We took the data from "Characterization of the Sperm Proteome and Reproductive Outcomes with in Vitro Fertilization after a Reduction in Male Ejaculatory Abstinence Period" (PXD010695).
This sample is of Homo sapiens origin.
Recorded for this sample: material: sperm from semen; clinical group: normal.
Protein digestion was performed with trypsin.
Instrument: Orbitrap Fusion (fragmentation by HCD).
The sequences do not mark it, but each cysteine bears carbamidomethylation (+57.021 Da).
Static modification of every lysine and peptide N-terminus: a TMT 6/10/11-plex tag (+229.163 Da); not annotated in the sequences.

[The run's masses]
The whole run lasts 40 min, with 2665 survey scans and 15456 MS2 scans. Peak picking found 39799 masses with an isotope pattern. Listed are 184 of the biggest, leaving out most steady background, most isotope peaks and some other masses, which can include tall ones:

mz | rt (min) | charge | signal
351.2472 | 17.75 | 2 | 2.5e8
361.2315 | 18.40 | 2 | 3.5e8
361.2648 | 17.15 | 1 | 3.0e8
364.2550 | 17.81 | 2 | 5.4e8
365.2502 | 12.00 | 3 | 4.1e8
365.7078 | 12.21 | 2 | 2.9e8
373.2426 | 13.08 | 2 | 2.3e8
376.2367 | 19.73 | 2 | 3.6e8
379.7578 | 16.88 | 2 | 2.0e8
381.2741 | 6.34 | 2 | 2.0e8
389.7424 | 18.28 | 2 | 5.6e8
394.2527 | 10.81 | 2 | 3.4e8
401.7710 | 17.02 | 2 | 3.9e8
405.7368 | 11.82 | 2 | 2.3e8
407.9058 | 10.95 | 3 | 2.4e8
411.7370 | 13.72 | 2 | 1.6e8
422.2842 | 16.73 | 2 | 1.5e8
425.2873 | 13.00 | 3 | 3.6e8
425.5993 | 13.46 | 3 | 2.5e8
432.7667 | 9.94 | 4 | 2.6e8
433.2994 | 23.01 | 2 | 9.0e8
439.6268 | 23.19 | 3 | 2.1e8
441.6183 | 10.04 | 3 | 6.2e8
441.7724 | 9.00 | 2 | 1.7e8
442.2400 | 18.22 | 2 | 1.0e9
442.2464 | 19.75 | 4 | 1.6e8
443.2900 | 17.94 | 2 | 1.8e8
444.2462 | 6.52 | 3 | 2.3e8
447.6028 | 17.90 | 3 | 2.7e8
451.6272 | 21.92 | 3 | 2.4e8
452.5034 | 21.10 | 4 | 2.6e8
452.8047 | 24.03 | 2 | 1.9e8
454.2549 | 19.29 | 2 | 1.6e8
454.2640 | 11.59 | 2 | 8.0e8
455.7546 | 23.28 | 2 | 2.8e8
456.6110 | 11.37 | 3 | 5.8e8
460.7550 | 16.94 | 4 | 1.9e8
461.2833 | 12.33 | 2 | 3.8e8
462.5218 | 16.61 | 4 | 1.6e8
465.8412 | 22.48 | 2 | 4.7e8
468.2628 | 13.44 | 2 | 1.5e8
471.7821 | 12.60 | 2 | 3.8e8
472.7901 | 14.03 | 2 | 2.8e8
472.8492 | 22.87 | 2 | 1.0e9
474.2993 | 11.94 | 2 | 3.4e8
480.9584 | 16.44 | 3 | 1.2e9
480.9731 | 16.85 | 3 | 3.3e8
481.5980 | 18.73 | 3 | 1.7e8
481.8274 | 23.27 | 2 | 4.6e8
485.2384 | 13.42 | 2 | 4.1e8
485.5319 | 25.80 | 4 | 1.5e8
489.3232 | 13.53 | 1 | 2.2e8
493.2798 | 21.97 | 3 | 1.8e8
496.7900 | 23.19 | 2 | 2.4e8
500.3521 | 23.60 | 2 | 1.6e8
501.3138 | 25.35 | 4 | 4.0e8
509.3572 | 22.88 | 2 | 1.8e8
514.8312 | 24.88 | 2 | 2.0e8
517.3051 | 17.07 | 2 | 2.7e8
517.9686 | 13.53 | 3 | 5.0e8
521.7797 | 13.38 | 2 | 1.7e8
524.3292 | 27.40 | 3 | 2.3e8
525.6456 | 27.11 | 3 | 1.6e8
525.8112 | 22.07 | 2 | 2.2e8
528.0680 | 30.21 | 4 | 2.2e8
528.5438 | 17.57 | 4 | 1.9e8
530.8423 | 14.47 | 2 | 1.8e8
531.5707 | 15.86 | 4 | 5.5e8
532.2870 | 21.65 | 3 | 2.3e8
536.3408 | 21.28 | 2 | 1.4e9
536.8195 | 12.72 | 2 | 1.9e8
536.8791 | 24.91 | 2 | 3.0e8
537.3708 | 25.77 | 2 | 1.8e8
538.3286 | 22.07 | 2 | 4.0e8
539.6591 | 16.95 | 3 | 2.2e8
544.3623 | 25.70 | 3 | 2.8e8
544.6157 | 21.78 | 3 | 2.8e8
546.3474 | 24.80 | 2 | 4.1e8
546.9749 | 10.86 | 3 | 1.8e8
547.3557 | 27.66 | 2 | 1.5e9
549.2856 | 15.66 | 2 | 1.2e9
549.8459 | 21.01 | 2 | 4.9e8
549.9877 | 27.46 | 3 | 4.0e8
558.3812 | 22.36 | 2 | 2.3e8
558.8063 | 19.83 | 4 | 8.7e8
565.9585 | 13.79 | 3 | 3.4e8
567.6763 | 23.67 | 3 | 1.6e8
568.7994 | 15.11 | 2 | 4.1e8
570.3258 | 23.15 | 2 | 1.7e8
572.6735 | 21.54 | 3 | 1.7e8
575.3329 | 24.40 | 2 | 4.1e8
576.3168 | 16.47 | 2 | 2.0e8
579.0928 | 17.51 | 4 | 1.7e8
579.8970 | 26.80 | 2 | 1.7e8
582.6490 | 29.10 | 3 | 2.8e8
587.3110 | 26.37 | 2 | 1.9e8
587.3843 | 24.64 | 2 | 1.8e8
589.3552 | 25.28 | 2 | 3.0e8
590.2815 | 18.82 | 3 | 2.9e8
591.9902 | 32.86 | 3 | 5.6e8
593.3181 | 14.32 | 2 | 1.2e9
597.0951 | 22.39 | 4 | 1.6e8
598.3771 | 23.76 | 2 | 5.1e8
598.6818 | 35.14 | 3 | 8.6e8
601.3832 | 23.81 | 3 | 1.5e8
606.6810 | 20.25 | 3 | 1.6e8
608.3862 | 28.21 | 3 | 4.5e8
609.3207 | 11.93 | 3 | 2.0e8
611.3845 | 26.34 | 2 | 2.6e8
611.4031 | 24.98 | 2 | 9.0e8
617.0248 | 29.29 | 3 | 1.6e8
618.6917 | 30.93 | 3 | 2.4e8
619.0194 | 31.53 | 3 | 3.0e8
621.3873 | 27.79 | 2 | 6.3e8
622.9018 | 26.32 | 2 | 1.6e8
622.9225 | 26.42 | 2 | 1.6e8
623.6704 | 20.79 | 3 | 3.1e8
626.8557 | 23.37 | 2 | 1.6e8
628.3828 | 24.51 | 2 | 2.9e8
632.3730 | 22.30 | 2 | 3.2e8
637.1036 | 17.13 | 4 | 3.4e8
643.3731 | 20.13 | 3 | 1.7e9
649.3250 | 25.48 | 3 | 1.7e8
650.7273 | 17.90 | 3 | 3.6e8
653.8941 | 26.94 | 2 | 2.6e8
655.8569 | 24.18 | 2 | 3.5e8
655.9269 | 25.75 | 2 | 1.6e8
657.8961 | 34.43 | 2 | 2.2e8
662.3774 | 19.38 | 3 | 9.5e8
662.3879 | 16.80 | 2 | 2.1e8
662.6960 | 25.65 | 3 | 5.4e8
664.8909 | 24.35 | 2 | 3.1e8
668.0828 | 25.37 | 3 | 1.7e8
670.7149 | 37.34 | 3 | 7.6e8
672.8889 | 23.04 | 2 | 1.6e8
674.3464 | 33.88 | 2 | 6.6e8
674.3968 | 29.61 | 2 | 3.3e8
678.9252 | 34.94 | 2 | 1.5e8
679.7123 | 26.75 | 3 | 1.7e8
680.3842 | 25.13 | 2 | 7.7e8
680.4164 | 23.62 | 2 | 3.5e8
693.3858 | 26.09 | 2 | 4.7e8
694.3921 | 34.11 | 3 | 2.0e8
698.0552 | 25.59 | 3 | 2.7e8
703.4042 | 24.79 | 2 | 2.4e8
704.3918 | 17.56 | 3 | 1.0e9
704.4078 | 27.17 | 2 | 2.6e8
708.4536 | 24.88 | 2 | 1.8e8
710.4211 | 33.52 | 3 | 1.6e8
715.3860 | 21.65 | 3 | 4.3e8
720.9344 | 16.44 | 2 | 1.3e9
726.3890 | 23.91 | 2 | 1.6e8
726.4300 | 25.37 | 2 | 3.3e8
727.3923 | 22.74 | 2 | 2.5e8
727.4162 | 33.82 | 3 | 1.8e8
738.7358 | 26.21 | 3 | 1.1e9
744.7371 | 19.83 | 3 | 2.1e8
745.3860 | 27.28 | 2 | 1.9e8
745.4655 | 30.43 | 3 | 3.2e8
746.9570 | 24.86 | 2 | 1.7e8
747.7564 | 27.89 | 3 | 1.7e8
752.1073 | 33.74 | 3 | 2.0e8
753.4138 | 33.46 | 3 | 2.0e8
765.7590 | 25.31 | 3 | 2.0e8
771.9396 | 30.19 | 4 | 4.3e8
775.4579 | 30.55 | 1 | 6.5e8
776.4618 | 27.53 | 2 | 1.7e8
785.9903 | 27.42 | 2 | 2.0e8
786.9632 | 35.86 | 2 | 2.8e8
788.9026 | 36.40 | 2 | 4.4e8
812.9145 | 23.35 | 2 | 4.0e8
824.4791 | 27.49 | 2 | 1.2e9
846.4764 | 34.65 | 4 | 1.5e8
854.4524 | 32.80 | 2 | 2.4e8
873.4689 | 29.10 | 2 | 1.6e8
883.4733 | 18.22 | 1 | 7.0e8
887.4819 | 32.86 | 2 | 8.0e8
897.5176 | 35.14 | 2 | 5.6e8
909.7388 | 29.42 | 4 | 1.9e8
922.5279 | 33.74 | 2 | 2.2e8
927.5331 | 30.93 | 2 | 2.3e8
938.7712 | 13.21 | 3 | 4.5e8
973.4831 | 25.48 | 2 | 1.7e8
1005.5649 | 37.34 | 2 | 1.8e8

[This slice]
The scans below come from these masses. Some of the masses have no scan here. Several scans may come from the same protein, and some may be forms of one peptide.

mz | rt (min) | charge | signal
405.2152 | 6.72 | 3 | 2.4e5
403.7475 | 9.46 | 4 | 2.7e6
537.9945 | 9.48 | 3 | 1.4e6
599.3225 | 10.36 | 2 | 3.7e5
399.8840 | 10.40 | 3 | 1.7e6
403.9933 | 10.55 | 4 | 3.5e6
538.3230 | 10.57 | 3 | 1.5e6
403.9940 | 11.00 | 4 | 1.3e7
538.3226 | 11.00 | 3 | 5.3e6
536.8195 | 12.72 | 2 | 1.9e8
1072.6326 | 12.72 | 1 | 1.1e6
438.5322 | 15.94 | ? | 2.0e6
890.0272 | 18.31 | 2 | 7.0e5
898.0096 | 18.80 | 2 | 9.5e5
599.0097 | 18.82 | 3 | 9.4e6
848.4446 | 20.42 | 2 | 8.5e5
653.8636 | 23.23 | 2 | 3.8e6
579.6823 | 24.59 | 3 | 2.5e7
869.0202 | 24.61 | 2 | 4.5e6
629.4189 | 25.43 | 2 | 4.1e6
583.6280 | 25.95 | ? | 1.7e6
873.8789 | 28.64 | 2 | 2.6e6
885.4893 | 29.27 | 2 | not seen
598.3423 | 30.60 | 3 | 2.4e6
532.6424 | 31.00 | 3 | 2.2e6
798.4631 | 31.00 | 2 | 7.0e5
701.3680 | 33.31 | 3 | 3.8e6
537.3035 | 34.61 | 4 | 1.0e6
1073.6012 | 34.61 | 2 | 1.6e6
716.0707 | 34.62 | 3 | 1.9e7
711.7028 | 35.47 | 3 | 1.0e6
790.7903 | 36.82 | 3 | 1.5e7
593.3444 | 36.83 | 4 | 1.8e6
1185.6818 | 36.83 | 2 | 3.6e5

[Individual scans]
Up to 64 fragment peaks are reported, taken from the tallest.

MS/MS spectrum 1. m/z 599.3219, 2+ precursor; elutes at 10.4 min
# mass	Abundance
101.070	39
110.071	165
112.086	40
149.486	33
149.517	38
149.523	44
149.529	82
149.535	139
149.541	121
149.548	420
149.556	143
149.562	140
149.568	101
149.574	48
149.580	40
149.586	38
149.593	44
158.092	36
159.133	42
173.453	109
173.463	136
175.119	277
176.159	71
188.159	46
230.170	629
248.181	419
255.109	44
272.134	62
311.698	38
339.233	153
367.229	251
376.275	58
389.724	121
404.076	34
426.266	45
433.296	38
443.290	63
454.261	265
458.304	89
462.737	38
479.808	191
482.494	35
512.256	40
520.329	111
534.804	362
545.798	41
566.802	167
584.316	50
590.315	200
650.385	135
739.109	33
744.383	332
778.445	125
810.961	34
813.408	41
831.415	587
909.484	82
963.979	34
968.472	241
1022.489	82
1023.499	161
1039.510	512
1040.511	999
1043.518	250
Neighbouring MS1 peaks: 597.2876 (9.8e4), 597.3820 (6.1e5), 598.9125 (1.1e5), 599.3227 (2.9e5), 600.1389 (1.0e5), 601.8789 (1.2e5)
Best match: HSPVQMNR (0.99)
Protein: F-BAR domain only protein 2 (FCHO2, Q0JRZ9)
Fragment assignments: 101.070 is imm Q, 110.071 is imm H, 112.086 is imm R-NH3, 158.092 is y1-NH3, 175.119 is y1, 230.170 is intact tag, 272.134 is y2-NH3, 339.233 is a1, 367.229 is b1, 389.724 is b5²⁺, 426.266 is a2, 454.261 is b2, 590.315 is parent-H2O²⁺, 650.385 is b4, 744.383 is y6, 778.445 is b5, 813.408 is y7-H2O, 831.415 is y7, 909.484 is b6

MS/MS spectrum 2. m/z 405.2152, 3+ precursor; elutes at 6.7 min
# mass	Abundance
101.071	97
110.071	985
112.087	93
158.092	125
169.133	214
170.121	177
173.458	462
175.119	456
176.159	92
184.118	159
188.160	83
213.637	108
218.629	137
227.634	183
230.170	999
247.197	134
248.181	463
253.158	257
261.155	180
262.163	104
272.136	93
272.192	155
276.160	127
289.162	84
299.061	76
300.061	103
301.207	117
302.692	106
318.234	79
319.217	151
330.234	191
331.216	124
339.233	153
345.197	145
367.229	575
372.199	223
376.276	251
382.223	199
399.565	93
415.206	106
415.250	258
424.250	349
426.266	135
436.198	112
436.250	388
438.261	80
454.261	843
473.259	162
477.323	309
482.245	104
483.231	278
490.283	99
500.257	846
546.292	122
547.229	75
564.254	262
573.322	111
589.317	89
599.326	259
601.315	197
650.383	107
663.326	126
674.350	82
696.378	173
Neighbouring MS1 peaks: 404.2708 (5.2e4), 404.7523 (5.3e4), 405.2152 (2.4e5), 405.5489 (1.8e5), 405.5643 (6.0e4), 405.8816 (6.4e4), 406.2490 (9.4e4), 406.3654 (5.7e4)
Relative to scan 1, this peptide measures about 15.99 Da heavier. Recurring here: that scan's b1, b2, b4 and y1.
Best match: HSPVQM(+15.99)NR (0.99)
Protein: F-BAR domain only protein 2 (FCHO2, Q0JRZ9)
Fragment assignments: 101.071 is imm Q, 110.071 is imm H, 112.087 is imm R-NH3, 158.092 is y1-NH3, 175.119 is y1, 184.118 is b1²⁺, 218.629 is b2-H2O²⁺, 227.634 is b2²⁺, 230.170 is intact tag, 272.136 is y2-NH3, 276.160 is b3²⁺, 289.162 is y2, 339.233 is a1, 367.229 is b1, 372.199 is y3-CH4SO, 415.206 is y7-H2O²⁺, 426.266 is a2, 436.198 is y3, 436.250 is b2-H2O, 454.261 is b2, 500.257 is y4-CH4SO, 547.229 is y4-NH3, 564.254 is y4, 599.326 is y5-CH4SO, 650.383 is b4, 663.326 is y5, 696.378 is y6-CH4SO

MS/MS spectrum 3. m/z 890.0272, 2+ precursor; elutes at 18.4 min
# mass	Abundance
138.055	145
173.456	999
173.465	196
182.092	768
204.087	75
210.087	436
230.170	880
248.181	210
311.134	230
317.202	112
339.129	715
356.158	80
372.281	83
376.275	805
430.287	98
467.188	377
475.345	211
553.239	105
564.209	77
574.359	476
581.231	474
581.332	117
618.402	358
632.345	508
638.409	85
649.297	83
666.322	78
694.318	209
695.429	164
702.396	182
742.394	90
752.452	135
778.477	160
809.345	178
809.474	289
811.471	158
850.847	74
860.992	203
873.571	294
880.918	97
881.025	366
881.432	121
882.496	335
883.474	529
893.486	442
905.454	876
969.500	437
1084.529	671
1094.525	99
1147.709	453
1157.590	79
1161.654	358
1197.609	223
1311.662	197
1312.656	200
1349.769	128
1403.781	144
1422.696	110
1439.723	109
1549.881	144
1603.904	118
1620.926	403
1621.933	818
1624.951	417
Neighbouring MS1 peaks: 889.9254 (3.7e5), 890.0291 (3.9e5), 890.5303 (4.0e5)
Best match: SISDGKDLEK (0.95)
Protein: Prostaglandin reductase 1 (PTGR1, Q14914)
Fragment assignments: 230.170 is intact tag, 317.202 is b1, 376.275 is y1, 430.287 is b2, 574.359 is y6²⁺, 581.332 is b7²⁺, 618.402 is y3, 632.345 is b4, 702.396 is b9²⁺, 881.025 is parent-H2O²⁺, 1147.709 is y6, 1161.654 is b7, 1349.769 is y8, 1403.781 is b9

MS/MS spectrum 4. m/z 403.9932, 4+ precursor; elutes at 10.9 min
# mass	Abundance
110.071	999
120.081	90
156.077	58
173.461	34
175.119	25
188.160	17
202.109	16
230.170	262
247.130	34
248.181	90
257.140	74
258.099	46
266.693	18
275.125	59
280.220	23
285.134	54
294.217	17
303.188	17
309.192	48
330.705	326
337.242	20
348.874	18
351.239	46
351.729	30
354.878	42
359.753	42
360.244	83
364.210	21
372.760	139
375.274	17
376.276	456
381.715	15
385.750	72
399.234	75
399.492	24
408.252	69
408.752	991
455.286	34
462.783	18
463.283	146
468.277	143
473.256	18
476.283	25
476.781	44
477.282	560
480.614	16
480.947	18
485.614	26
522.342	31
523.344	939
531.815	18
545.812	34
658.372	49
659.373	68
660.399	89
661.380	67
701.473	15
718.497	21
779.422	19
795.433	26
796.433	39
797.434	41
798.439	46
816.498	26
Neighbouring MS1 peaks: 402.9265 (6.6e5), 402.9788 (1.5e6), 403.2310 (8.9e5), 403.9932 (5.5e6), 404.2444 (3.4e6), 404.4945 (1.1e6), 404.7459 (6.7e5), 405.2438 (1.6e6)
Best match: KNN(+0.98)HHFK (0.95); KN(+0.98)NHHFK (0.05)
Protein: Gamma-glutamyl hydrolase (GGH, Q92820)
Fragment assignments, assuming the first: 110.071 is imm H, 120.081 is imm F, 230.170 is intact tag, 247.130 is internal-HH-CO, 257.140 is internal-HF-CO, 275.125 is internal-HH, 285.134 is internal-HF, 294.217 is b1²⁺, 330.705 is y3²⁺, 351.239 is b2²⁺, 364.210 is b5³⁺, 376.276 is y1, 399.234 is y4²⁺, 399.492 is parent-H2O⁴⁺, 408.752 is b3²⁺, 468.277 is b4-H2O²⁺, 477.282 is b4²⁺, 523.344 is y2, 545.812 is b5²⁺, 660.399 is y3, 701.473 is b2, 816.498 is b3

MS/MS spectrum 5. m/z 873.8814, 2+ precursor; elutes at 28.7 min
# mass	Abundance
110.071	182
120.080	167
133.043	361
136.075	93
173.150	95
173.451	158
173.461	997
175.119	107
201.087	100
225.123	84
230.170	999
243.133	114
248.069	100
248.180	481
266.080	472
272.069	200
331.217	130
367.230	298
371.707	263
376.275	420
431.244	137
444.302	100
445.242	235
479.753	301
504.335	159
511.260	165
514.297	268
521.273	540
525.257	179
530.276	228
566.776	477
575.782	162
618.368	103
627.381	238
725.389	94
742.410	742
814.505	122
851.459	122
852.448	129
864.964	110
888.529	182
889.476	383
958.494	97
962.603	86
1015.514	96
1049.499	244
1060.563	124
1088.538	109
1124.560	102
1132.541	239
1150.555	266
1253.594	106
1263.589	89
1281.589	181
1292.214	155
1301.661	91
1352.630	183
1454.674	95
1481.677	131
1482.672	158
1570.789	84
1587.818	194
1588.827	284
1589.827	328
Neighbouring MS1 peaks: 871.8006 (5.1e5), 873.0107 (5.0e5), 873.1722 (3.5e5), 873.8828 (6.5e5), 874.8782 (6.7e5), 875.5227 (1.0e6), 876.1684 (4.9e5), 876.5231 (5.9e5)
Best match: HFIDFCTMAECS (0.99)
Protein: A disintegrin and metalloproteinase with thrombospondin motifs 1 (ADAMTS1, Q9UHI8)
Fragment assignments: 110.071 is imm H, 120.080 is imm F, 133.043 is imm C(cam), 230.170 is intact tag, 248.069 is y2-H2O, 266.080 is y2, 367.230 is b1, 514.297 is b2, 525.257 is b6²⁺, 566.776 is b7-H2O²⁺, 575.782 is b7²⁺, 627.381 is b3, 742.410 is b4, 889.476 is b5, 1049.499 is b6, 1132.541 is b7-H2O, 1150.555 is b7, 1253.594 is a8, 1263.589 is b8-H2O, 1281.589 is b8, 1352.630 is b9, 1481.677 is b10, 1482.672 is b10 iso1

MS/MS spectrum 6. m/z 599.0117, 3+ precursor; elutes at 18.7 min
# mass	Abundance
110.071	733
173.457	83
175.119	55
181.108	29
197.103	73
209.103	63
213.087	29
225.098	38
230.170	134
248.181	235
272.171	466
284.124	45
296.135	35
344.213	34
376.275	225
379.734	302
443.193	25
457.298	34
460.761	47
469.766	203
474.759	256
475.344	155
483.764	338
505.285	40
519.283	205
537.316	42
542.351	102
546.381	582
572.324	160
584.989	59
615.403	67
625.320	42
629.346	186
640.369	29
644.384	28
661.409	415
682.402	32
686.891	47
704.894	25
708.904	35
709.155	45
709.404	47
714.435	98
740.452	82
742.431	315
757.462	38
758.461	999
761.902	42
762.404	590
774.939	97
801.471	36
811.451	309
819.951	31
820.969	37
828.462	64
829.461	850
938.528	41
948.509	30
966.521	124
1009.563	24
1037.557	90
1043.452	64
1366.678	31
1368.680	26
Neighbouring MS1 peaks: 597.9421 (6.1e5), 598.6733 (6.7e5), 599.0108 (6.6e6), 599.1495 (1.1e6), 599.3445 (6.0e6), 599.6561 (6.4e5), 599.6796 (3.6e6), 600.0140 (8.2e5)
Best match: NLDGISHAPN(+0.98)AVK (0.99)
Protein: Gamma-glutamyl hydrolase (GGH, Q92820)
Fragment assignments: 110.071 is imm H, 181.108 is internal-HA-CO, 197.103 is internal-SH-CO, 209.103 is internal-HA, 213.087 is internal-PN(+0.98), 225.098 is internal-SH, 230.170 is intact tag, 284.124 is internal-APN(+0.98), 296.135 is internal-SHA, 344.213 is b1, 376.275 is y1, 379.734 is y5²⁺, 457.298 is b2, 474.759 is b7-H2O²⁺, 475.344 is y2, 483.764 is b7²⁺, 519.283 is b8²⁺, 546.381 is y3, 572.324 is b3, 625.320 is b10²⁺, 629.346 is b4, 644.384 is y4-NH3, 661.409 is y4, 714.435 is a5, 742.431 is b5, 758.461 is y5, 801.471 is a6, 811.451 is b6-H2O, 829.461 is b6, 938.528 is a7, 948.509 is b7-H2O, 966.521 is b7, 1009.563 is a8, 1037.557 is b8

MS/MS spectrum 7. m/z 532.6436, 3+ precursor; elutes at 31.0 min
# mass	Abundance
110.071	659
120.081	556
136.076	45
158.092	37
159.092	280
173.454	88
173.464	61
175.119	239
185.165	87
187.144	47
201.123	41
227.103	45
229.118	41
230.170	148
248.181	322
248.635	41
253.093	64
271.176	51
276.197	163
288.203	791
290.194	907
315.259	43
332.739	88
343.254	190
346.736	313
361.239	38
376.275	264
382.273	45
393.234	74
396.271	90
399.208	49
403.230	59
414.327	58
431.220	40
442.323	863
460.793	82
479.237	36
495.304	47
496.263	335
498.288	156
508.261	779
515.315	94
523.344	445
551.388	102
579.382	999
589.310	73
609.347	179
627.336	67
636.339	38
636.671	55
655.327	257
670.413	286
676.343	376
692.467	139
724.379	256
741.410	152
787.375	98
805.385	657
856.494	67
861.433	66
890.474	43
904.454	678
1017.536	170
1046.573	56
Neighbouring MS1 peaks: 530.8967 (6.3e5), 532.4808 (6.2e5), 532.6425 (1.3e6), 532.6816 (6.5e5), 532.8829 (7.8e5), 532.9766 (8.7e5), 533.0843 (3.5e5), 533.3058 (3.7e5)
Best match: LVHLVESWDLR (0.99)
Protein: Maestro heat-like repeat-containing protein family member 1 (MROH1, Q8NDA8)
Fragment assignments: 110.071 is imm H, 158.092 is y1-NH3, 159.092 is imm W, 175.119 is y1, 201.123 is internal-VE-CO, 229.118 is internal-VE, 230.170 is intact tag, 271.176 is y2-NH3, 288.203 is y2, 290.194 is b3²⁺, 315.259 is a1, 343.254 is b1, 346.736 is b4²⁺, 396.271 is b5²⁺, 403.230 is y3, 414.327 is a2, 442.323 is b2, 460.793 is b6²⁺, 495.304 is b7-H2O²⁺, 551.388 is a3, 579.382 is b3, 589.310 is y4, 627.336 is y10²⁺, 676.343 is y5, 692.467 is b4, 787.375 is y6-H2O, 805.385 is y6, 904.454 is y7, 1017.536 is y8

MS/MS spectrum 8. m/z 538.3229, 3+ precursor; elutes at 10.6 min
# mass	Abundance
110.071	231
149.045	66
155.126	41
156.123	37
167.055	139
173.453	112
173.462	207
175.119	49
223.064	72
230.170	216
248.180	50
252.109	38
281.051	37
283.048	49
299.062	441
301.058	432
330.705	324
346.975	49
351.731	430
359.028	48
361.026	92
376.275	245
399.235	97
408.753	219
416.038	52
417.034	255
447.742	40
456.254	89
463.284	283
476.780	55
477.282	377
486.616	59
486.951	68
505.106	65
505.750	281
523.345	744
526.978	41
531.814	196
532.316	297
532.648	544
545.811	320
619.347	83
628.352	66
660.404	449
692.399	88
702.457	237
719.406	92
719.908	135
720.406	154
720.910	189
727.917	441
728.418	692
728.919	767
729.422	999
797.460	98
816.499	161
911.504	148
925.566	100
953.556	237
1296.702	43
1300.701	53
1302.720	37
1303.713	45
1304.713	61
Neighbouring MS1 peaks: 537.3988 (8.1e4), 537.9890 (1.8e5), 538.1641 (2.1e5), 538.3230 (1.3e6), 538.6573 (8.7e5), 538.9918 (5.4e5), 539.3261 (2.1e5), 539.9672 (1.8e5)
Same neutral mass as scan 4, in a different charge state and at about the same time. A modification may sit on another residue here, which would move the fragments between the two sites. Shared peaks include scan 4's b3²⁺, b4²⁺, b5²⁺, y1, y2, y3, y3²⁺ and y4²⁺.
Best match: KN(+0.98)NHHFK (0.98)
Protein: Gamma-glutamyl hydrolase (GGH, Q92820)
Fragment assignments: 110.071 is imm H, 230.170 is intact tag, 252.109 is internal-NH, 330.705 is y3²⁺, 351.731 is b2²⁺, 376.275 is y1, 399.235 is y4²⁺, 408.753 is b3²⁺, 447.742 is y5-NH3²⁺, 456.254 is y5²⁺, 477.282 is b4²⁺, 523.345 is y2, 532.316 is parent-H2O³⁺, 532.648 is parent-NH3³⁺, 545.811 is b5²⁺, 619.347 is b6²⁺, 660.404 is y3, 702.457 is b2, 797.460 is y4, 816.499 is b3, 911.504 is y5, 925.566 is a4, 953.556 is b4

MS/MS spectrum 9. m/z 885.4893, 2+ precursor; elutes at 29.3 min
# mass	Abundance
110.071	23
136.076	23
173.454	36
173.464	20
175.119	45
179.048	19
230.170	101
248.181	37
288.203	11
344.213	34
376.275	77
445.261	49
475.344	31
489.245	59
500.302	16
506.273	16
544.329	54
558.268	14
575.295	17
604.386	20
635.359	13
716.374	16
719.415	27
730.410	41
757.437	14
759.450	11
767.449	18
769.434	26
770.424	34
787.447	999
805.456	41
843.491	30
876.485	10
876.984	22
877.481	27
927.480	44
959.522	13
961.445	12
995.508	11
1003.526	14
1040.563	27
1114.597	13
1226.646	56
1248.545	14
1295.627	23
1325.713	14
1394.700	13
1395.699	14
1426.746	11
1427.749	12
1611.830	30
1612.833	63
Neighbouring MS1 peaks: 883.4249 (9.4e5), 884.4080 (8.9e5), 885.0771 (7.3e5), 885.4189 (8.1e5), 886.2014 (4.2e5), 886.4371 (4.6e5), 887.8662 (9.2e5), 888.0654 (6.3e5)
Best match: NTVWLCYEVK (0.99)
Protein: DNA dC->dU-editing enzyme APOBEC-3G (APOBEC3G, Q9HC16) (or a close relative)
Fragment assignments: 136.076 is imm Y, 230.170 is intact tag, 344.213 is b1, 376.275 is y1, 445.261 is b2, 475.344 is y2, 544.329 is b3, 604.386 is y3, 730.410 is b4, 767.449 is y4, 843.491 is b5, 876.485 is parent-H2O²⁺, 927.480 is y5, 1003.526 is b6, 1040.563 is y6, 1226.646 is y7, 1295.627 is b8, 1325.713 is y8, 1394.700 is b9, 1395.699 is b9 iso1

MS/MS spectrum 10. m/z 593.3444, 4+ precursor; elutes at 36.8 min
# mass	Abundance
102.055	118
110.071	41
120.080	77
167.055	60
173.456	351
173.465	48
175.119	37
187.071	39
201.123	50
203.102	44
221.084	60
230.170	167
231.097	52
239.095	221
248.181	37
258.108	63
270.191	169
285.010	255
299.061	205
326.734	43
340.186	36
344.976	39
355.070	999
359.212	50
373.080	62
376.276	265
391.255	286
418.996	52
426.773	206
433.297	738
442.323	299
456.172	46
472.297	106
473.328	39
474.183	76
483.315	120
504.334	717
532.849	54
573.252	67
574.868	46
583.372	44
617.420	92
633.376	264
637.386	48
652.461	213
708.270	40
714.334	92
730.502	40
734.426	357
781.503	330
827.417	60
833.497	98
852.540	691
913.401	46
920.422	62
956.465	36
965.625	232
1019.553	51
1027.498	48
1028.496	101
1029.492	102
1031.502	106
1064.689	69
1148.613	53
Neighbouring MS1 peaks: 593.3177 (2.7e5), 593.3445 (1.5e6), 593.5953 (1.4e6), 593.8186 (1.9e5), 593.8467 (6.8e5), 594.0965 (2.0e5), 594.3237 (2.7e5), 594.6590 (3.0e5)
Best match: VLPLEALVTDAGEVTEAGK (0.99)
Protein: Stalled ribosome sensor GCN1 (GCN1, Q92616)
Fragment assignments: 102.055 is imm E, 187.071 is internal-DA, 201.123 is internal-VT, 203.102 is internal-TE-CO, 230.170 is intact tag, 231.097 is internal-TE, 258.108 is internal-AGE, 340.186 is internal-PLE, 376.276 is y1, 433.297 is y2, 442.323 is b2, 504.334 is y3, 633.376 is y4, 652.461 is b4, 734.426 is y5, 781.503 is b5, 833.497 is y6, 852.540 is b6, 965.625 is b7, 1019.553 is y8, 1064.689 is b8

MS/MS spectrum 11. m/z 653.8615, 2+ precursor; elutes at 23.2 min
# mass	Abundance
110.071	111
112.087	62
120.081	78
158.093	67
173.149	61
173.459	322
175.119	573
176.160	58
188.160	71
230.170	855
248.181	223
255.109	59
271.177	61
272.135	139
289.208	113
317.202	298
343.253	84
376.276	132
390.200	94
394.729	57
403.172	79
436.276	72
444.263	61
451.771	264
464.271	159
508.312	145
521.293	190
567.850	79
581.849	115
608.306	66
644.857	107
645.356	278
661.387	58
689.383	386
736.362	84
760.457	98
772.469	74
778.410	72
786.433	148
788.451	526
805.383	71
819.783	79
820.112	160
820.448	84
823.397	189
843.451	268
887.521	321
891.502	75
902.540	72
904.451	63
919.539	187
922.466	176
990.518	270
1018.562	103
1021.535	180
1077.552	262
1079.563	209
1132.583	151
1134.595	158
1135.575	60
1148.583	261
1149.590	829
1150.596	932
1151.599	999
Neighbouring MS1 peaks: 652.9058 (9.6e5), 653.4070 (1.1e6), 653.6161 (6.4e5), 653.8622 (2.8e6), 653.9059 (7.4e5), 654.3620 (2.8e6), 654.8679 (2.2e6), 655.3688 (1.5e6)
Best match: SFGPAVVMNR (0.99)
Protein: Aquaporin-5 (AQP5, P55064)
Fragment assignments: 112.087 is imm R-NH3, 120.081 is imm F, 158.093 is y1-NH3, 175.119 is y1, 230.170 is intact tag, 272.135 is y2-NH3, 289.208 is a1, 317.202 is b1, 403.172 is y3-NH3, 436.276 is a2, 464.271 is b2, 521.293 is b3, 644.857 is parent-H2O²⁺, 661.387 is a5, 689.383 is b5, 760.457 is a6, 786.433 is y7, 788.451 is b6, 843.451 is y8, 887.521 is b7, 990.518 is y9, 1018.562 is b8

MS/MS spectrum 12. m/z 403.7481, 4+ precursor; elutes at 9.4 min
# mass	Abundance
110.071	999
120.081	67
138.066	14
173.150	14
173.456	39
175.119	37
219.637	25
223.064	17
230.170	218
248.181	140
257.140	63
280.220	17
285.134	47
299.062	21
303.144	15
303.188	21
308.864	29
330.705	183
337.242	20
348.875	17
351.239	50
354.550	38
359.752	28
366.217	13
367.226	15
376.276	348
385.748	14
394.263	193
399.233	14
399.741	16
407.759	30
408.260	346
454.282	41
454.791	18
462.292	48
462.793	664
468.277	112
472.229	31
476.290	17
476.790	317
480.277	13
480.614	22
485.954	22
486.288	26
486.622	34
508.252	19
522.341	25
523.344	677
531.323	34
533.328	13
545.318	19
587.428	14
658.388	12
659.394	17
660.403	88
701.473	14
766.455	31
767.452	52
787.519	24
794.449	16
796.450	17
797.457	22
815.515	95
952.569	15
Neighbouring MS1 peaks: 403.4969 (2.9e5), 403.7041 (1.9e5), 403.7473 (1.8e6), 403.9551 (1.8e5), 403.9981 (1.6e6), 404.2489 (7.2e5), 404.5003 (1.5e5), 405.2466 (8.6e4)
Compared with scan 4, this peptide measures about 0.98 Da lighter. Shared peaks include that scan's b2, b2²⁺, y1, y2, y3, y3²⁺ and y4²⁺. Shifted by that mass, divided by the ion's charge: scan 4's b3 to 815.515, b3²⁺ to 408.260, b4²⁺ to 476.790, b5²⁺ to 545.318.
Best match: KNNHHFK (0.99)
Protein: Gamma-glutamyl hydrolase (GGH, Q92820)
Fragment assignments: 110.071 is imm H, 120.081 is imm F, 230.170 is intact tag, 257.140 is internal-HF-CO, 285.134 is internal-HF, 330.705 is y3²⁺, 351.239 is b2²⁺, 376.276 is y1, 399.233 is y4²⁺, 408.260 is b3²⁺, 468.277 is b4-NH3²⁺, 476.790 is b4²⁺, 523.344 is y2, 545.318 is b5²⁺, 587.428 is b1, 660.403 is y3, 701.473 is b2, 787.519 is a3, 797.457 is y4, 815.515 is b3, 952.569 is b4

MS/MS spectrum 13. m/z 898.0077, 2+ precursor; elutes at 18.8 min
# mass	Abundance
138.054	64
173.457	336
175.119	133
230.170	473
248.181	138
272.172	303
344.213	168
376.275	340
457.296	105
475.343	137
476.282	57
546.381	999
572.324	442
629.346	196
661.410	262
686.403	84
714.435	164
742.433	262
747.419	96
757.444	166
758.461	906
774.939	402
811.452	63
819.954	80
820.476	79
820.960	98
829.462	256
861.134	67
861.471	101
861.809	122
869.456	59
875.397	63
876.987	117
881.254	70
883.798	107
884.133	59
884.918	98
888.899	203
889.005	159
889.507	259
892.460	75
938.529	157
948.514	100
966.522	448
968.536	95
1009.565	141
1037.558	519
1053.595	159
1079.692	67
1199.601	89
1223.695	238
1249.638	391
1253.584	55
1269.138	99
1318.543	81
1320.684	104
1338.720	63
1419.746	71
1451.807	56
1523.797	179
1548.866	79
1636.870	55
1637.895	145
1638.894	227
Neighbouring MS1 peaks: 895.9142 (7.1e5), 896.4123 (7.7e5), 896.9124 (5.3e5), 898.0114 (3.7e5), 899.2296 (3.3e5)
The same neutral mass as scan 6, in a different charge state and at about the same time. The peaks in common include scan 6's b6, b7, b8, y1, y2, y3, y4 and y5.
Best match: NLDGISHAPN(+0.98)AVK (0.99)
Protein: Gamma-glutamyl hydrolase (GGH, Q92820)
Fragment assignments: 230.170 is intact tag, 344.213 is b1, 376.275 is y1, 457.296 is b2, 475.343 is y2, 546.381 is y3, 572.324 is b3, 629.346 is b4, 661.410 is y4, 714.435 is a5, 742.433 is b5, 758.461 is y5, 811.452 is b6-H2O, 829.462 is b6, 889.005 is parent-H2O²⁺, 889.507 is parent-H2O²⁺ iso1, 938.529 is a7, 948.514 is b7-H2O, 966.522 is b7, 1009.565 is a8, 1037.558 is b8, 1053.595 is y8, 1223.695 is y10, 1249.638 is b10, 1320.684 is b11, 1338.720 is y11, 1419.746 is b12, 1451.807 is y12

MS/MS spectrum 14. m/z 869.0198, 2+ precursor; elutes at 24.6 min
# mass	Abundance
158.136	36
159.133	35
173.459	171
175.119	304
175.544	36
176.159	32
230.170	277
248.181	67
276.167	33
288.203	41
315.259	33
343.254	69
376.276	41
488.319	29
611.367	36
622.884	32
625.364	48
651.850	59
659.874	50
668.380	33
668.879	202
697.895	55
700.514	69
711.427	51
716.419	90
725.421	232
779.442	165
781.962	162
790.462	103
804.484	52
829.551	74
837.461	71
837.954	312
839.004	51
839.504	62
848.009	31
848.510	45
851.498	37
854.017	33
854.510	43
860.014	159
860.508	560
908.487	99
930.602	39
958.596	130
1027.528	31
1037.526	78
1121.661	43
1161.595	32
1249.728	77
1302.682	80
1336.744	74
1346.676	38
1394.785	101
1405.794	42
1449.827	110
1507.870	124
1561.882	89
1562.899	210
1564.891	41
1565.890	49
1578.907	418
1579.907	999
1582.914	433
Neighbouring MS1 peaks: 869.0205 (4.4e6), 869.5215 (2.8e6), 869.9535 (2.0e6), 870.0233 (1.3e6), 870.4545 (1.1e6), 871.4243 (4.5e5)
Best match: LKEEYQSLIR (0.99)
Protein: Ubiquitin-fold modifier-conjugating enzyme 1 (UFC1, Q9Y3C8)
Fragment assignments: 175.119 is y1, 230.170 is intact tag, 288.203 is y2, 315.259 is a1, 343.254 is b1, 488.319 is y4, 625.364 is b6²⁺, 659.874 is b7-H2O²⁺, 668.879 is b7²⁺, 697.895 is y9²⁺, 700.514 is b2, 716.419 is b8-H2O²⁺, 725.421 is b8²⁺, 779.442 is y6, 781.962 is b9²⁺, 829.551 is b3, 860.014 is parent-H2O²⁺, 860.508 is parent-NH3²⁺, 908.487 is y7, 930.602 is a4, 958.596 is b4, 1037.526 is y8, 1121.661 is b5, 1249.728 is b6, 1336.744 is b7, 1394.785 is y9, 1449.827 is b8

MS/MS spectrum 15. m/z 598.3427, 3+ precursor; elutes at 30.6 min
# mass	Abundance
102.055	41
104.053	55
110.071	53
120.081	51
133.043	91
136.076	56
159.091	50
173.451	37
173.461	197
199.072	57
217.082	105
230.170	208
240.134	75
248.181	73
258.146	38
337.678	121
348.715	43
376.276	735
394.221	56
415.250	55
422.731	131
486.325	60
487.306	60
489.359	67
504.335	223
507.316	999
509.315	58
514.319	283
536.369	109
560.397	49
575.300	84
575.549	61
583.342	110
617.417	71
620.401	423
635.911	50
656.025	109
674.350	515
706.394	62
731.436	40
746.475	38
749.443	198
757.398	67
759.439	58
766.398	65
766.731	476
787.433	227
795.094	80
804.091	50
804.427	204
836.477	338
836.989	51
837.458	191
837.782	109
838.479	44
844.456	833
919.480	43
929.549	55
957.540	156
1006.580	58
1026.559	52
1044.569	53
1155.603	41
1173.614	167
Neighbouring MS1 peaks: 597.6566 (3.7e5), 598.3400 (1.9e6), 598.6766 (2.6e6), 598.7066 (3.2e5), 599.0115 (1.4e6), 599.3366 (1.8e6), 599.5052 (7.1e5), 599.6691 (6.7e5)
Best match: QGVCIGLSEIMK (0.99)
Protein: Stalled ribosome sensor GCN1 (GCN1, Q92616)
Fragment assignments: 102.055 is imm E, 104.053 is imm M, 133.043 is imm C(cam), 199.072 is internal-SE-H2O, 217.082 is internal-SE, 230.170 is intact tag, 240.134 is internal-GLS-H2O, 258.146 is internal-GLS, 376.276 is y1, 415.250 is b2, 486.325 is a3, 507.316 is y2, 514.319 is b3, 620.401 is y3, 674.350 is b4, 731.436 is y4-H2O, 749.443 is y4, 759.439 is a5, 787.433 is b5, 836.477 is y5, 844.456 is b6, 929.549 is a7, 957.540 is b7, 1006.580 is y7, 1026.559 is b8-H2O, 1044.569 is b8, 1155.603 is b9-H2O, 1173.614 is b9

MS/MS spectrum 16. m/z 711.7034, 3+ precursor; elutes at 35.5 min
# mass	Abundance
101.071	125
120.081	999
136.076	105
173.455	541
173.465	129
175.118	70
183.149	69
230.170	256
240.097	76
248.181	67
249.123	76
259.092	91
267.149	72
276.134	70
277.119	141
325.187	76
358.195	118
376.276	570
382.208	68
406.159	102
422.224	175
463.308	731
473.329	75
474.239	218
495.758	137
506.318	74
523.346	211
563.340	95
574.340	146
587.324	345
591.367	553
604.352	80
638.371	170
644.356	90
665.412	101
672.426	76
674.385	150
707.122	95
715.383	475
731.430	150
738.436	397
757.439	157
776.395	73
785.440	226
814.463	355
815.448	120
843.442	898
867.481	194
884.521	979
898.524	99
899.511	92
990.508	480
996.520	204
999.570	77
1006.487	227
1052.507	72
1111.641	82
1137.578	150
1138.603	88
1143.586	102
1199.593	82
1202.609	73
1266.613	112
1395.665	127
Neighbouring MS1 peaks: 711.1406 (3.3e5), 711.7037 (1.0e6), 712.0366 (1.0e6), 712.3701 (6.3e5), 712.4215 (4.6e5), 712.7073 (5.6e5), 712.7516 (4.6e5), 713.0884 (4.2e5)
Best match: EDIQQFFEEFQSK (0.99)
Protein: Putative E3 ubiquitin-protein ligase UBR7 (UBR7, Q8N806)
Fragment assignments: 101.071 is imm Q, 120.081 is imm F, 230.170 is intact tag, 249.123 is internal-FE-CO, 259.092 is internal-EE, 276.134 is internal-QF, 277.119 is internal-FE, 376.276 is y1, 406.159 is internal-FEE, 463.308 is y2, 474.239 is b2, 574.340 is y3-NH3, 587.324 is b3, 591.367 is y3, 715.383 is b4, 738.436 is y4, 815.448 is a5, 843.442 is b5, 867.481 is y5, 990.508 is b6, 996.520 is y6, 1137.578 is b7, 1143.586 is y7, 1266.613 is b8, 1395.665 is b9

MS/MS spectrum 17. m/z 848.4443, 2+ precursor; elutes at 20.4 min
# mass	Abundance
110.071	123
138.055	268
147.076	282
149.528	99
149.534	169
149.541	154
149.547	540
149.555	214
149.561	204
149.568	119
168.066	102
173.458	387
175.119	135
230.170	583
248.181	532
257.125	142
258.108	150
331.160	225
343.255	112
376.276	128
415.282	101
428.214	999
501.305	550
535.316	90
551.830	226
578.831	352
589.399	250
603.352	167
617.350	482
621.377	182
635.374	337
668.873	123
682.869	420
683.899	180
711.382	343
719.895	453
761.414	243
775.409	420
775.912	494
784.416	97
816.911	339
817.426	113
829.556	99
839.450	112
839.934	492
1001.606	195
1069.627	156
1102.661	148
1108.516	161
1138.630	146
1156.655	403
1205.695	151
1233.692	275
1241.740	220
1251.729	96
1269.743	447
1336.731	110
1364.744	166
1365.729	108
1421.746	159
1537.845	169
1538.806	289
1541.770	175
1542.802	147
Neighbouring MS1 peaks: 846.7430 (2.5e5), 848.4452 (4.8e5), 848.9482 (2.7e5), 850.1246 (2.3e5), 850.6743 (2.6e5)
Best match: LKEGDTMMGQQ (0.99)
Protein: Prostaglandin reductase 1 (PTGR1, Q14914)
Fragment assignments: 147.076 is y1, 230.170 is intact tag, 257.125 is y2-H2O, 258.108 is y2-NH3, 343.255 is b1, 501.305 is b5²⁺, 551.830 is b6²⁺, 617.350 is b7²⁺, 682.869 is b8²⁺, 711.382 is b9²⁺, 775.409 is b10²⁺, 775.912 is b10²⁺ iso1, 829.556 is b3, 839.934 is parent-NH3²⁺, 1001.606 is b5, 1102.661 is b6, 1205.695 is a7, 1233.692 is b7, 1336.731 is a8, 1364.744 is b8, 1421.746 is b9

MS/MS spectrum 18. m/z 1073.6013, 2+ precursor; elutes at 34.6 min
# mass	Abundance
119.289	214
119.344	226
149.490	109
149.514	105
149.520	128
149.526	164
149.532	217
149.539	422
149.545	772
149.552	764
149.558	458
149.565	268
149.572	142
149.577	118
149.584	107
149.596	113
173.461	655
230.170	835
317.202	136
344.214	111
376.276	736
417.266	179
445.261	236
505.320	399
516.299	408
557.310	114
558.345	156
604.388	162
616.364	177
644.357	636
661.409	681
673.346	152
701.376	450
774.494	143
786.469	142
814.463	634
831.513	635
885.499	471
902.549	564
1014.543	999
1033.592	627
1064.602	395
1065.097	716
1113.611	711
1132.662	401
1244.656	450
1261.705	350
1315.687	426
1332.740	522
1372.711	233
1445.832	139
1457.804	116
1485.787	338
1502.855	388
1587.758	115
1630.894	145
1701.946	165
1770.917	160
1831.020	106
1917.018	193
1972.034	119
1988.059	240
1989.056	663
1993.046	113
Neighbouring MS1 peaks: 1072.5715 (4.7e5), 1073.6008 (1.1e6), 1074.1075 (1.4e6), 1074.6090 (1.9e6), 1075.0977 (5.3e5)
Best match: SGAAQGLAEVMAGLGVEK (0.99)
Protein: Stalled ribosome sensor GCN1 (GCN1, Q92616)
Fragment assignments: 230.170 is intact tag, 317.202 is b1, 376.276 is y1, 417.266 is a3, 445.261 is b3, 505.320 is y2, 516.299 is b4, 604.388 is y3, 616.364 is a5, 644.357 is b5, 661.409 is y4, 701.376 is b6, 774.494 is y5, 786.469 is a7, 814.463 is b7, 831.513 is y6, 885.499 is b8, 902.549 is y7, 1014.543 is b9, 1033.592 is y8, 1064.602 is parent-H2O²⁺, 1065.097 is parent-NH3²⁺, 1113.611 is b10, 1132.662 is y9, 1244.656 is b11, 1261.705 is y10, 1315.687 is b12, 1332.740 is y11, 1372.711 is b13, 1445.832 is y12, 1457.804 is a14, 1485.787 is b14, 1502.855 is y13, 1630.894 is y14, 1701.946 is y15, 1770.917 is b17

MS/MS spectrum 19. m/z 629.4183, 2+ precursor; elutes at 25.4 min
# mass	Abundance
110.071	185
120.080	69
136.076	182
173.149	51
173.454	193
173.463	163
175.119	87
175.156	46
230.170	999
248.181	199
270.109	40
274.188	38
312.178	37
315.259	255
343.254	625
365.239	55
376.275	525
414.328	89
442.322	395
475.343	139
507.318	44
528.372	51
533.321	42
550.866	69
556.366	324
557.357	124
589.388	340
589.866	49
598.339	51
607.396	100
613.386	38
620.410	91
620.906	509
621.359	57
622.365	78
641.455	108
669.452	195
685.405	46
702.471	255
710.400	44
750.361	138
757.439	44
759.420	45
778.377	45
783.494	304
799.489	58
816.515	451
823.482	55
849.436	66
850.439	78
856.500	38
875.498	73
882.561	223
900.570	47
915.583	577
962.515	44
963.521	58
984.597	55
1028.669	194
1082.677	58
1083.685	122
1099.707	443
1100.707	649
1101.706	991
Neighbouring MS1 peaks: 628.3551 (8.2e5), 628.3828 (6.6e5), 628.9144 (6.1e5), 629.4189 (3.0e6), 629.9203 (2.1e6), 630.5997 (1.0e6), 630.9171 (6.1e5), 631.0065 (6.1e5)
Best match: LVNLNVK (0.99)
Protein: Polypyrimidine tract-binding protein 2 (PTBP2, Q9UKA9)
Fragment assignments: 230.170 is intact tag, 315.259 is a1, 343.254 is b1, 376.275 is y1, 414.328 is a2, 442.322 is b2, 475.343 is y2, 528.372 is a3, 556.366 is b3, 589.388 is y3, 620.410 is parent-H2O²⁺, 620.906 is parent-NH3²⁺, 641.455 is a4, 669.452 is b4, 702.471 is y4, 783.494 is b5, 799.489 is y5-NH3, 816.515 is y5, 882.561 is b6, 915.583 is y6

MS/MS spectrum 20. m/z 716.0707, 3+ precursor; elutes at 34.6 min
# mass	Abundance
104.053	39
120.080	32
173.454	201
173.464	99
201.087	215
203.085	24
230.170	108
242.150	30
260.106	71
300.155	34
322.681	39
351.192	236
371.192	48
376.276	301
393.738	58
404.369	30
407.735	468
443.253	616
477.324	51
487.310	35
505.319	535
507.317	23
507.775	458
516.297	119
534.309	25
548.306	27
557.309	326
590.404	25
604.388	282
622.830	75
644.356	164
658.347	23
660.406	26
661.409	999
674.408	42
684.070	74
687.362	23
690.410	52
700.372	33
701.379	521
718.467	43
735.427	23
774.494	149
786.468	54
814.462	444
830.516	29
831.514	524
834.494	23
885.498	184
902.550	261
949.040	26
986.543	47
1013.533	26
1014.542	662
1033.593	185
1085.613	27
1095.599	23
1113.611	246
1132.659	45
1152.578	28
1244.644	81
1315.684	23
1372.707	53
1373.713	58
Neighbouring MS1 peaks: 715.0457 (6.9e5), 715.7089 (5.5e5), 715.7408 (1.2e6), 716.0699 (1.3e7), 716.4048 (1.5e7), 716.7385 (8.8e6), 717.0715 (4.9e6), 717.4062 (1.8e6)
Same neutral mass as scan 18, at another charge and at about the same time. The peaks in common include that scan's y2, y3, y4, y5, y6, y7, y8 and y9.
Best match: SGAAQGLAEVMAGLGVEK (0.99)
Protein: Stalled ribosome sensor GCN1 (GCN1, Q92616)
Fragment assignments: 104.053 is imm M, 201.087 is internal-AE, 203.085 is internal-MA, 230.170 is intact tag, 242.150 is internal-GLA, 260.106 is internal-MAG, 300.155 is internal-AEV, 371.192 is internal-GLAE, 376.276 is y1, 487.310 is y2-H2O, 505.319 is y2, 516.297 is b4, 604.388 is y3, 644.356 is b5, 661.409 is y4, 701.379 is b6, 774.494 is y5, 786.468 is a7, 814.462 is b7, 831.514 is y6, 885.498 is b8, 902.550 is y7, 986.543 is a9, 1014.542 is b9, 1033.593 is y8, 1085.613 is a10, 1095.599 is b10-H2O, 1113.611 is b10, 1132.659 is y9, 1244.644 is b11, 1315.684 is b12, 1372.707 is b13, 1373.713 is b13 iso1

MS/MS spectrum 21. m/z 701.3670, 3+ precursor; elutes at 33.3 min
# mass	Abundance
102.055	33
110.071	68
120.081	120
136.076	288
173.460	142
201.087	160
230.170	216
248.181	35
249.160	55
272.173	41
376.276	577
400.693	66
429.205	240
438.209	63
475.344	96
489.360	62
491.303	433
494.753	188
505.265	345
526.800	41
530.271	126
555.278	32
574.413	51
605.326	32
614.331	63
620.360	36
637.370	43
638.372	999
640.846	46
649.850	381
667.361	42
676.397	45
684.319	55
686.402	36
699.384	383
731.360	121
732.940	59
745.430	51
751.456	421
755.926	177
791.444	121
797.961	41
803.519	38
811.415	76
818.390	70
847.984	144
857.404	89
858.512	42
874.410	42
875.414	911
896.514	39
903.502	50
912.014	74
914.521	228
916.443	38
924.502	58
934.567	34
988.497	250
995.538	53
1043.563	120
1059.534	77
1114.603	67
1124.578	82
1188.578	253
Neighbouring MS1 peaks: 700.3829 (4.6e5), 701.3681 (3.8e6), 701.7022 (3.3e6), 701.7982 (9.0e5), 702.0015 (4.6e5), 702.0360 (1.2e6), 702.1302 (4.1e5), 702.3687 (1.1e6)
Best match: M(+15.99)GAPESGLAEYLFDK (0.99)
Protein: Ferritin heavy chain (FTH1, P02794)
Fragment assignments: 102.055 is imm E, 120.081 is imm F, 136.076 is imm Y, 201.087 is internal-AE, 230.170 is intact tag, 376.276 is y1, 491.303 is y2, 505.265 is b3, 555.278 is internal-PESGLA, 620.360 is y3-H2O, 638.372 is y3, 667.361 is b5-CH4SO, 731.360 is b5, 751.456 is y4, 811.415 is b7-CH4SO, 818.390 is b6, 857.404 is b7-H2O, 875.414 is b7, 896.514 is y5-H2O, 914.521 is y5, 924.502 is b8-CH4SO, 988.497 is b8, 995.538 is b9-CH4SO, 1043.563 is y6, 1059.534 is b9, 1114.603 is y7, 1124.578 is b10-CH4SO, 1188.578 is b10

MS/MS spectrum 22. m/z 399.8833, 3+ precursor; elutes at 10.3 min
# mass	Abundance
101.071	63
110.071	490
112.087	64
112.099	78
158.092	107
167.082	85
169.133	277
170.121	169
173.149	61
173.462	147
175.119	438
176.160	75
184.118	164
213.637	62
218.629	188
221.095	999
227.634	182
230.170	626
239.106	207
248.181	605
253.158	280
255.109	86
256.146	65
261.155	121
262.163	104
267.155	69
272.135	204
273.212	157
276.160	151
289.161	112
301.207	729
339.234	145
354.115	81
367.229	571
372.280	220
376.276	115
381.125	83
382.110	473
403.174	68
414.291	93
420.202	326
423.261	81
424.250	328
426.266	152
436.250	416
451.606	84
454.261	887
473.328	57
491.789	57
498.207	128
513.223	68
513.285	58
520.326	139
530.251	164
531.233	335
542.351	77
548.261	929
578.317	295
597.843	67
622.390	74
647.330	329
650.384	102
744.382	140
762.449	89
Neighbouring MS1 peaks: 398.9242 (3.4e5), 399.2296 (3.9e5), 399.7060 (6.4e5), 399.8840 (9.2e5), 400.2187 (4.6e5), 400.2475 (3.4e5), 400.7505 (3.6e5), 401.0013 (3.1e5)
Same neutral mass as scan 1, in a different charge state and at about the same time. Recurring here: scan 1's b1, b2, b4, y1 and y6.
Best match: HSPVQMNR (0.99)
Protein: F-BAR domain only protein 2 (FCHO2, Q0JRZ9)
Fragment assignments: 101.071 is imm Q, 110.071 is imm H, 112.087 is imm R-NH3, 158.092 is y1-NH3, 175.119 is y1, 184.118 is b1²⁺, 218.629 is b2-H2O²⁺, 227.634 is b2²⁺, 230.170 is intact tag, 267.155 is b3-H2O²⁺, 272.135 is y2-NH3, 276.160 is b3²⁺, 289.161 is y2, 339.234 is a1, 367.229 is b1, 403.174 is y3-NH3, 420.202 is y3, 426.266 is a2, 436.250 is b2-H2O, 454.261 is b2, 530.251 is y4-H2O, 531.233 is y4-NH3, 548.261 is y4, 622.390 is a4, 647.330 is y5, 650.384 is b4, 744.382 is y6

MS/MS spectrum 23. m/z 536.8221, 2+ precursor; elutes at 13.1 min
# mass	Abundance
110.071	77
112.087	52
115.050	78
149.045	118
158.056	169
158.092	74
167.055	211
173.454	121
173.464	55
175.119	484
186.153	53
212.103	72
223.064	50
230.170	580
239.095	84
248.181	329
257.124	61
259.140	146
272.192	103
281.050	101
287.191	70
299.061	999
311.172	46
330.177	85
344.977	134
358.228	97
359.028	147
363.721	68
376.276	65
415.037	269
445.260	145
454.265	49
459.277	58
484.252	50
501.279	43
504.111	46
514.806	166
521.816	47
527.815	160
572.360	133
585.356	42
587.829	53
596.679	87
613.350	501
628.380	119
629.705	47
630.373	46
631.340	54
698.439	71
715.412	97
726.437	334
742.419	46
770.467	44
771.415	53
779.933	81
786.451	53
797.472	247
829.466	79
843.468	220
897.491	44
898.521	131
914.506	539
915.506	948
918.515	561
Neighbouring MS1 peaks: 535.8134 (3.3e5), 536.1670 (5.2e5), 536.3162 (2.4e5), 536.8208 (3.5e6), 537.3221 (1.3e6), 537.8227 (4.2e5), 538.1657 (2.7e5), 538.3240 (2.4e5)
Best match: GASPALATR (0.99)
Protein: Maestro heat-like repeat-containing protein family member 1 (MROH1, Q8NDA8)
Fragment assignments: 112.087 is imm R-NH3, 158.092 is y1-NH3, 175.119 is y1, 230.170 is intact tag, 259.140 is y2-NH3, 287.191 is b1, 330.177 is y3-NH3, 358.228 is b2, 445.260 is b3, 454.265 is internal-PALAT, 527.815 is parent-H2O²⁺, 585.356 is a5, 613.350 is b5, 628.380 is y6, 698.439 is a6, 715.412 is y7, 726.437 is b6, 786.451 is y8, 797.472 is b7, 898.521 is b8

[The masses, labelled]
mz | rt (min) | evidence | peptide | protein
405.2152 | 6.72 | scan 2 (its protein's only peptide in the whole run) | HSPVQM(+15.99)NR | FCHO2 (rests on one peptide)
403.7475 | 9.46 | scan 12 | KNNHHFK | GGH
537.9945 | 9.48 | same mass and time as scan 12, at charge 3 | KNNHHFK | GGH
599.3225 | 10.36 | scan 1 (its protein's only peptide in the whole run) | HSPVQMNR | FCHO2 (rests on one peptide)
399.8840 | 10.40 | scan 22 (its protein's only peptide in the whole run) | HSPVQMNR | FCHO2 (rests on one peptide)
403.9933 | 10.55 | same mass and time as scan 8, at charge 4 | KN(+0.98)NHHFK | GGH
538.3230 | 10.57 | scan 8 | KN(+0.98)NHHFK | GGH
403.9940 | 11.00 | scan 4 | KNN(+0.98)HHFK (site uncertain) | GGH
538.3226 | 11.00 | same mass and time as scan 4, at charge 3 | KNN(+0.98)HHFK (site uncertain) | GGH
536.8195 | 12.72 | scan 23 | GASPALATR | MROH1
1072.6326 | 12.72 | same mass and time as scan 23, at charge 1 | GASPALATR | MROH1
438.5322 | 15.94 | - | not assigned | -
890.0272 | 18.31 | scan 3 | SISDGKDLEK | PTGR1
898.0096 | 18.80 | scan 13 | NLDGISHAPN(+0.98)AVK | GGH
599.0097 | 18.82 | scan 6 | NLDGISHAPN(+0.98)AVK | GGH
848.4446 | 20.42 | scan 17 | LKEGDTMMGQQ | PTGR1
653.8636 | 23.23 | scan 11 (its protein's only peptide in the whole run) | SFGPAVVMNR | AQP5 (rests on one peptide)
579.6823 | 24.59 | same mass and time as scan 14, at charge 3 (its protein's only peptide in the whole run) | LKEEYQSLIR | UFC1 (rests on one peptide)
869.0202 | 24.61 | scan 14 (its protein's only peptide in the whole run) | LKEEYQSLIR | UFC1 (rests on one peptide)
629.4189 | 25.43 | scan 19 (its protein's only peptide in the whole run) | LVNLNVK | PTBP2 (rests on one peptide)
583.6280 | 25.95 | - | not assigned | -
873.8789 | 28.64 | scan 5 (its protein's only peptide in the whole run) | HFIDFCTMAECS | ADAMTS1 (rests on one peptide)
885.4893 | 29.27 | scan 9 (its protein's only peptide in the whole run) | NTVWLCYEVK | APOBEC3G (or a close relative) (rests on one peptide)
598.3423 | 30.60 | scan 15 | QGVCIGLSEIMK | GCN1
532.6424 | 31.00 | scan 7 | LVHLVESWDLR | MROH1
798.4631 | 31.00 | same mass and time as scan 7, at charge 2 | LVHLVESWDLR | MROH1
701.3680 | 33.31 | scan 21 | M(+15.99)GAPESGLAEYLFDK | FTH1
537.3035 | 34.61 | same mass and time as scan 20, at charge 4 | SGAAQGLAEVMAGLGVEK | GCN1
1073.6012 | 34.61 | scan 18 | SGAAQGLAEVMAGLGVEK | GCN1
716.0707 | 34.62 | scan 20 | SGAAQGLAEVMAGLGVEK | GCN1
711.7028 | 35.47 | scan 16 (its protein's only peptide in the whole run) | EDIQQFFEEFQSK | UBR7 (rests on one peptide)
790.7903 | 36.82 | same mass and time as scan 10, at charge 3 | VLPLEALVTDAGEVTEAGK | GCN1
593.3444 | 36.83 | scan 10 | VLPLEALVTDAGEVTEAGK | GCN1
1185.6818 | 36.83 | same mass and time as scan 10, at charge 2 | VLPLEALVTDAGEVTEAGK | GCN1

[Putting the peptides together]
- Scans 3 and 17: 2 peptides of Prostaglandin reductase 1 (PTGR1, Q14914). These scans cover residues 57-67 and 95-104 of its 329 residues.
- Scans 4, 6, 8, 12 and 13: 2 peptides of Gamma-glutamyl hydrolase (GGH, Q92820). These scans cover residues 254-266 and 281-287 of its 318 residues.
- Scans 7 and 23: 2 peptides of Maestro heat-like repeat-containing protein family member 1 (MROH1, Q8NDA8). These scans cover residues 1250-1258 and 1434-1444 of its 1641 residues.
- Scans 10, 15, 18 and 20: 3 peptides of Stalled ribosome sensor GCN1 (GCN1, Q92616). These scans cover residues 617-635, 1714-1731 and 1981-1992 of its 2671 residues.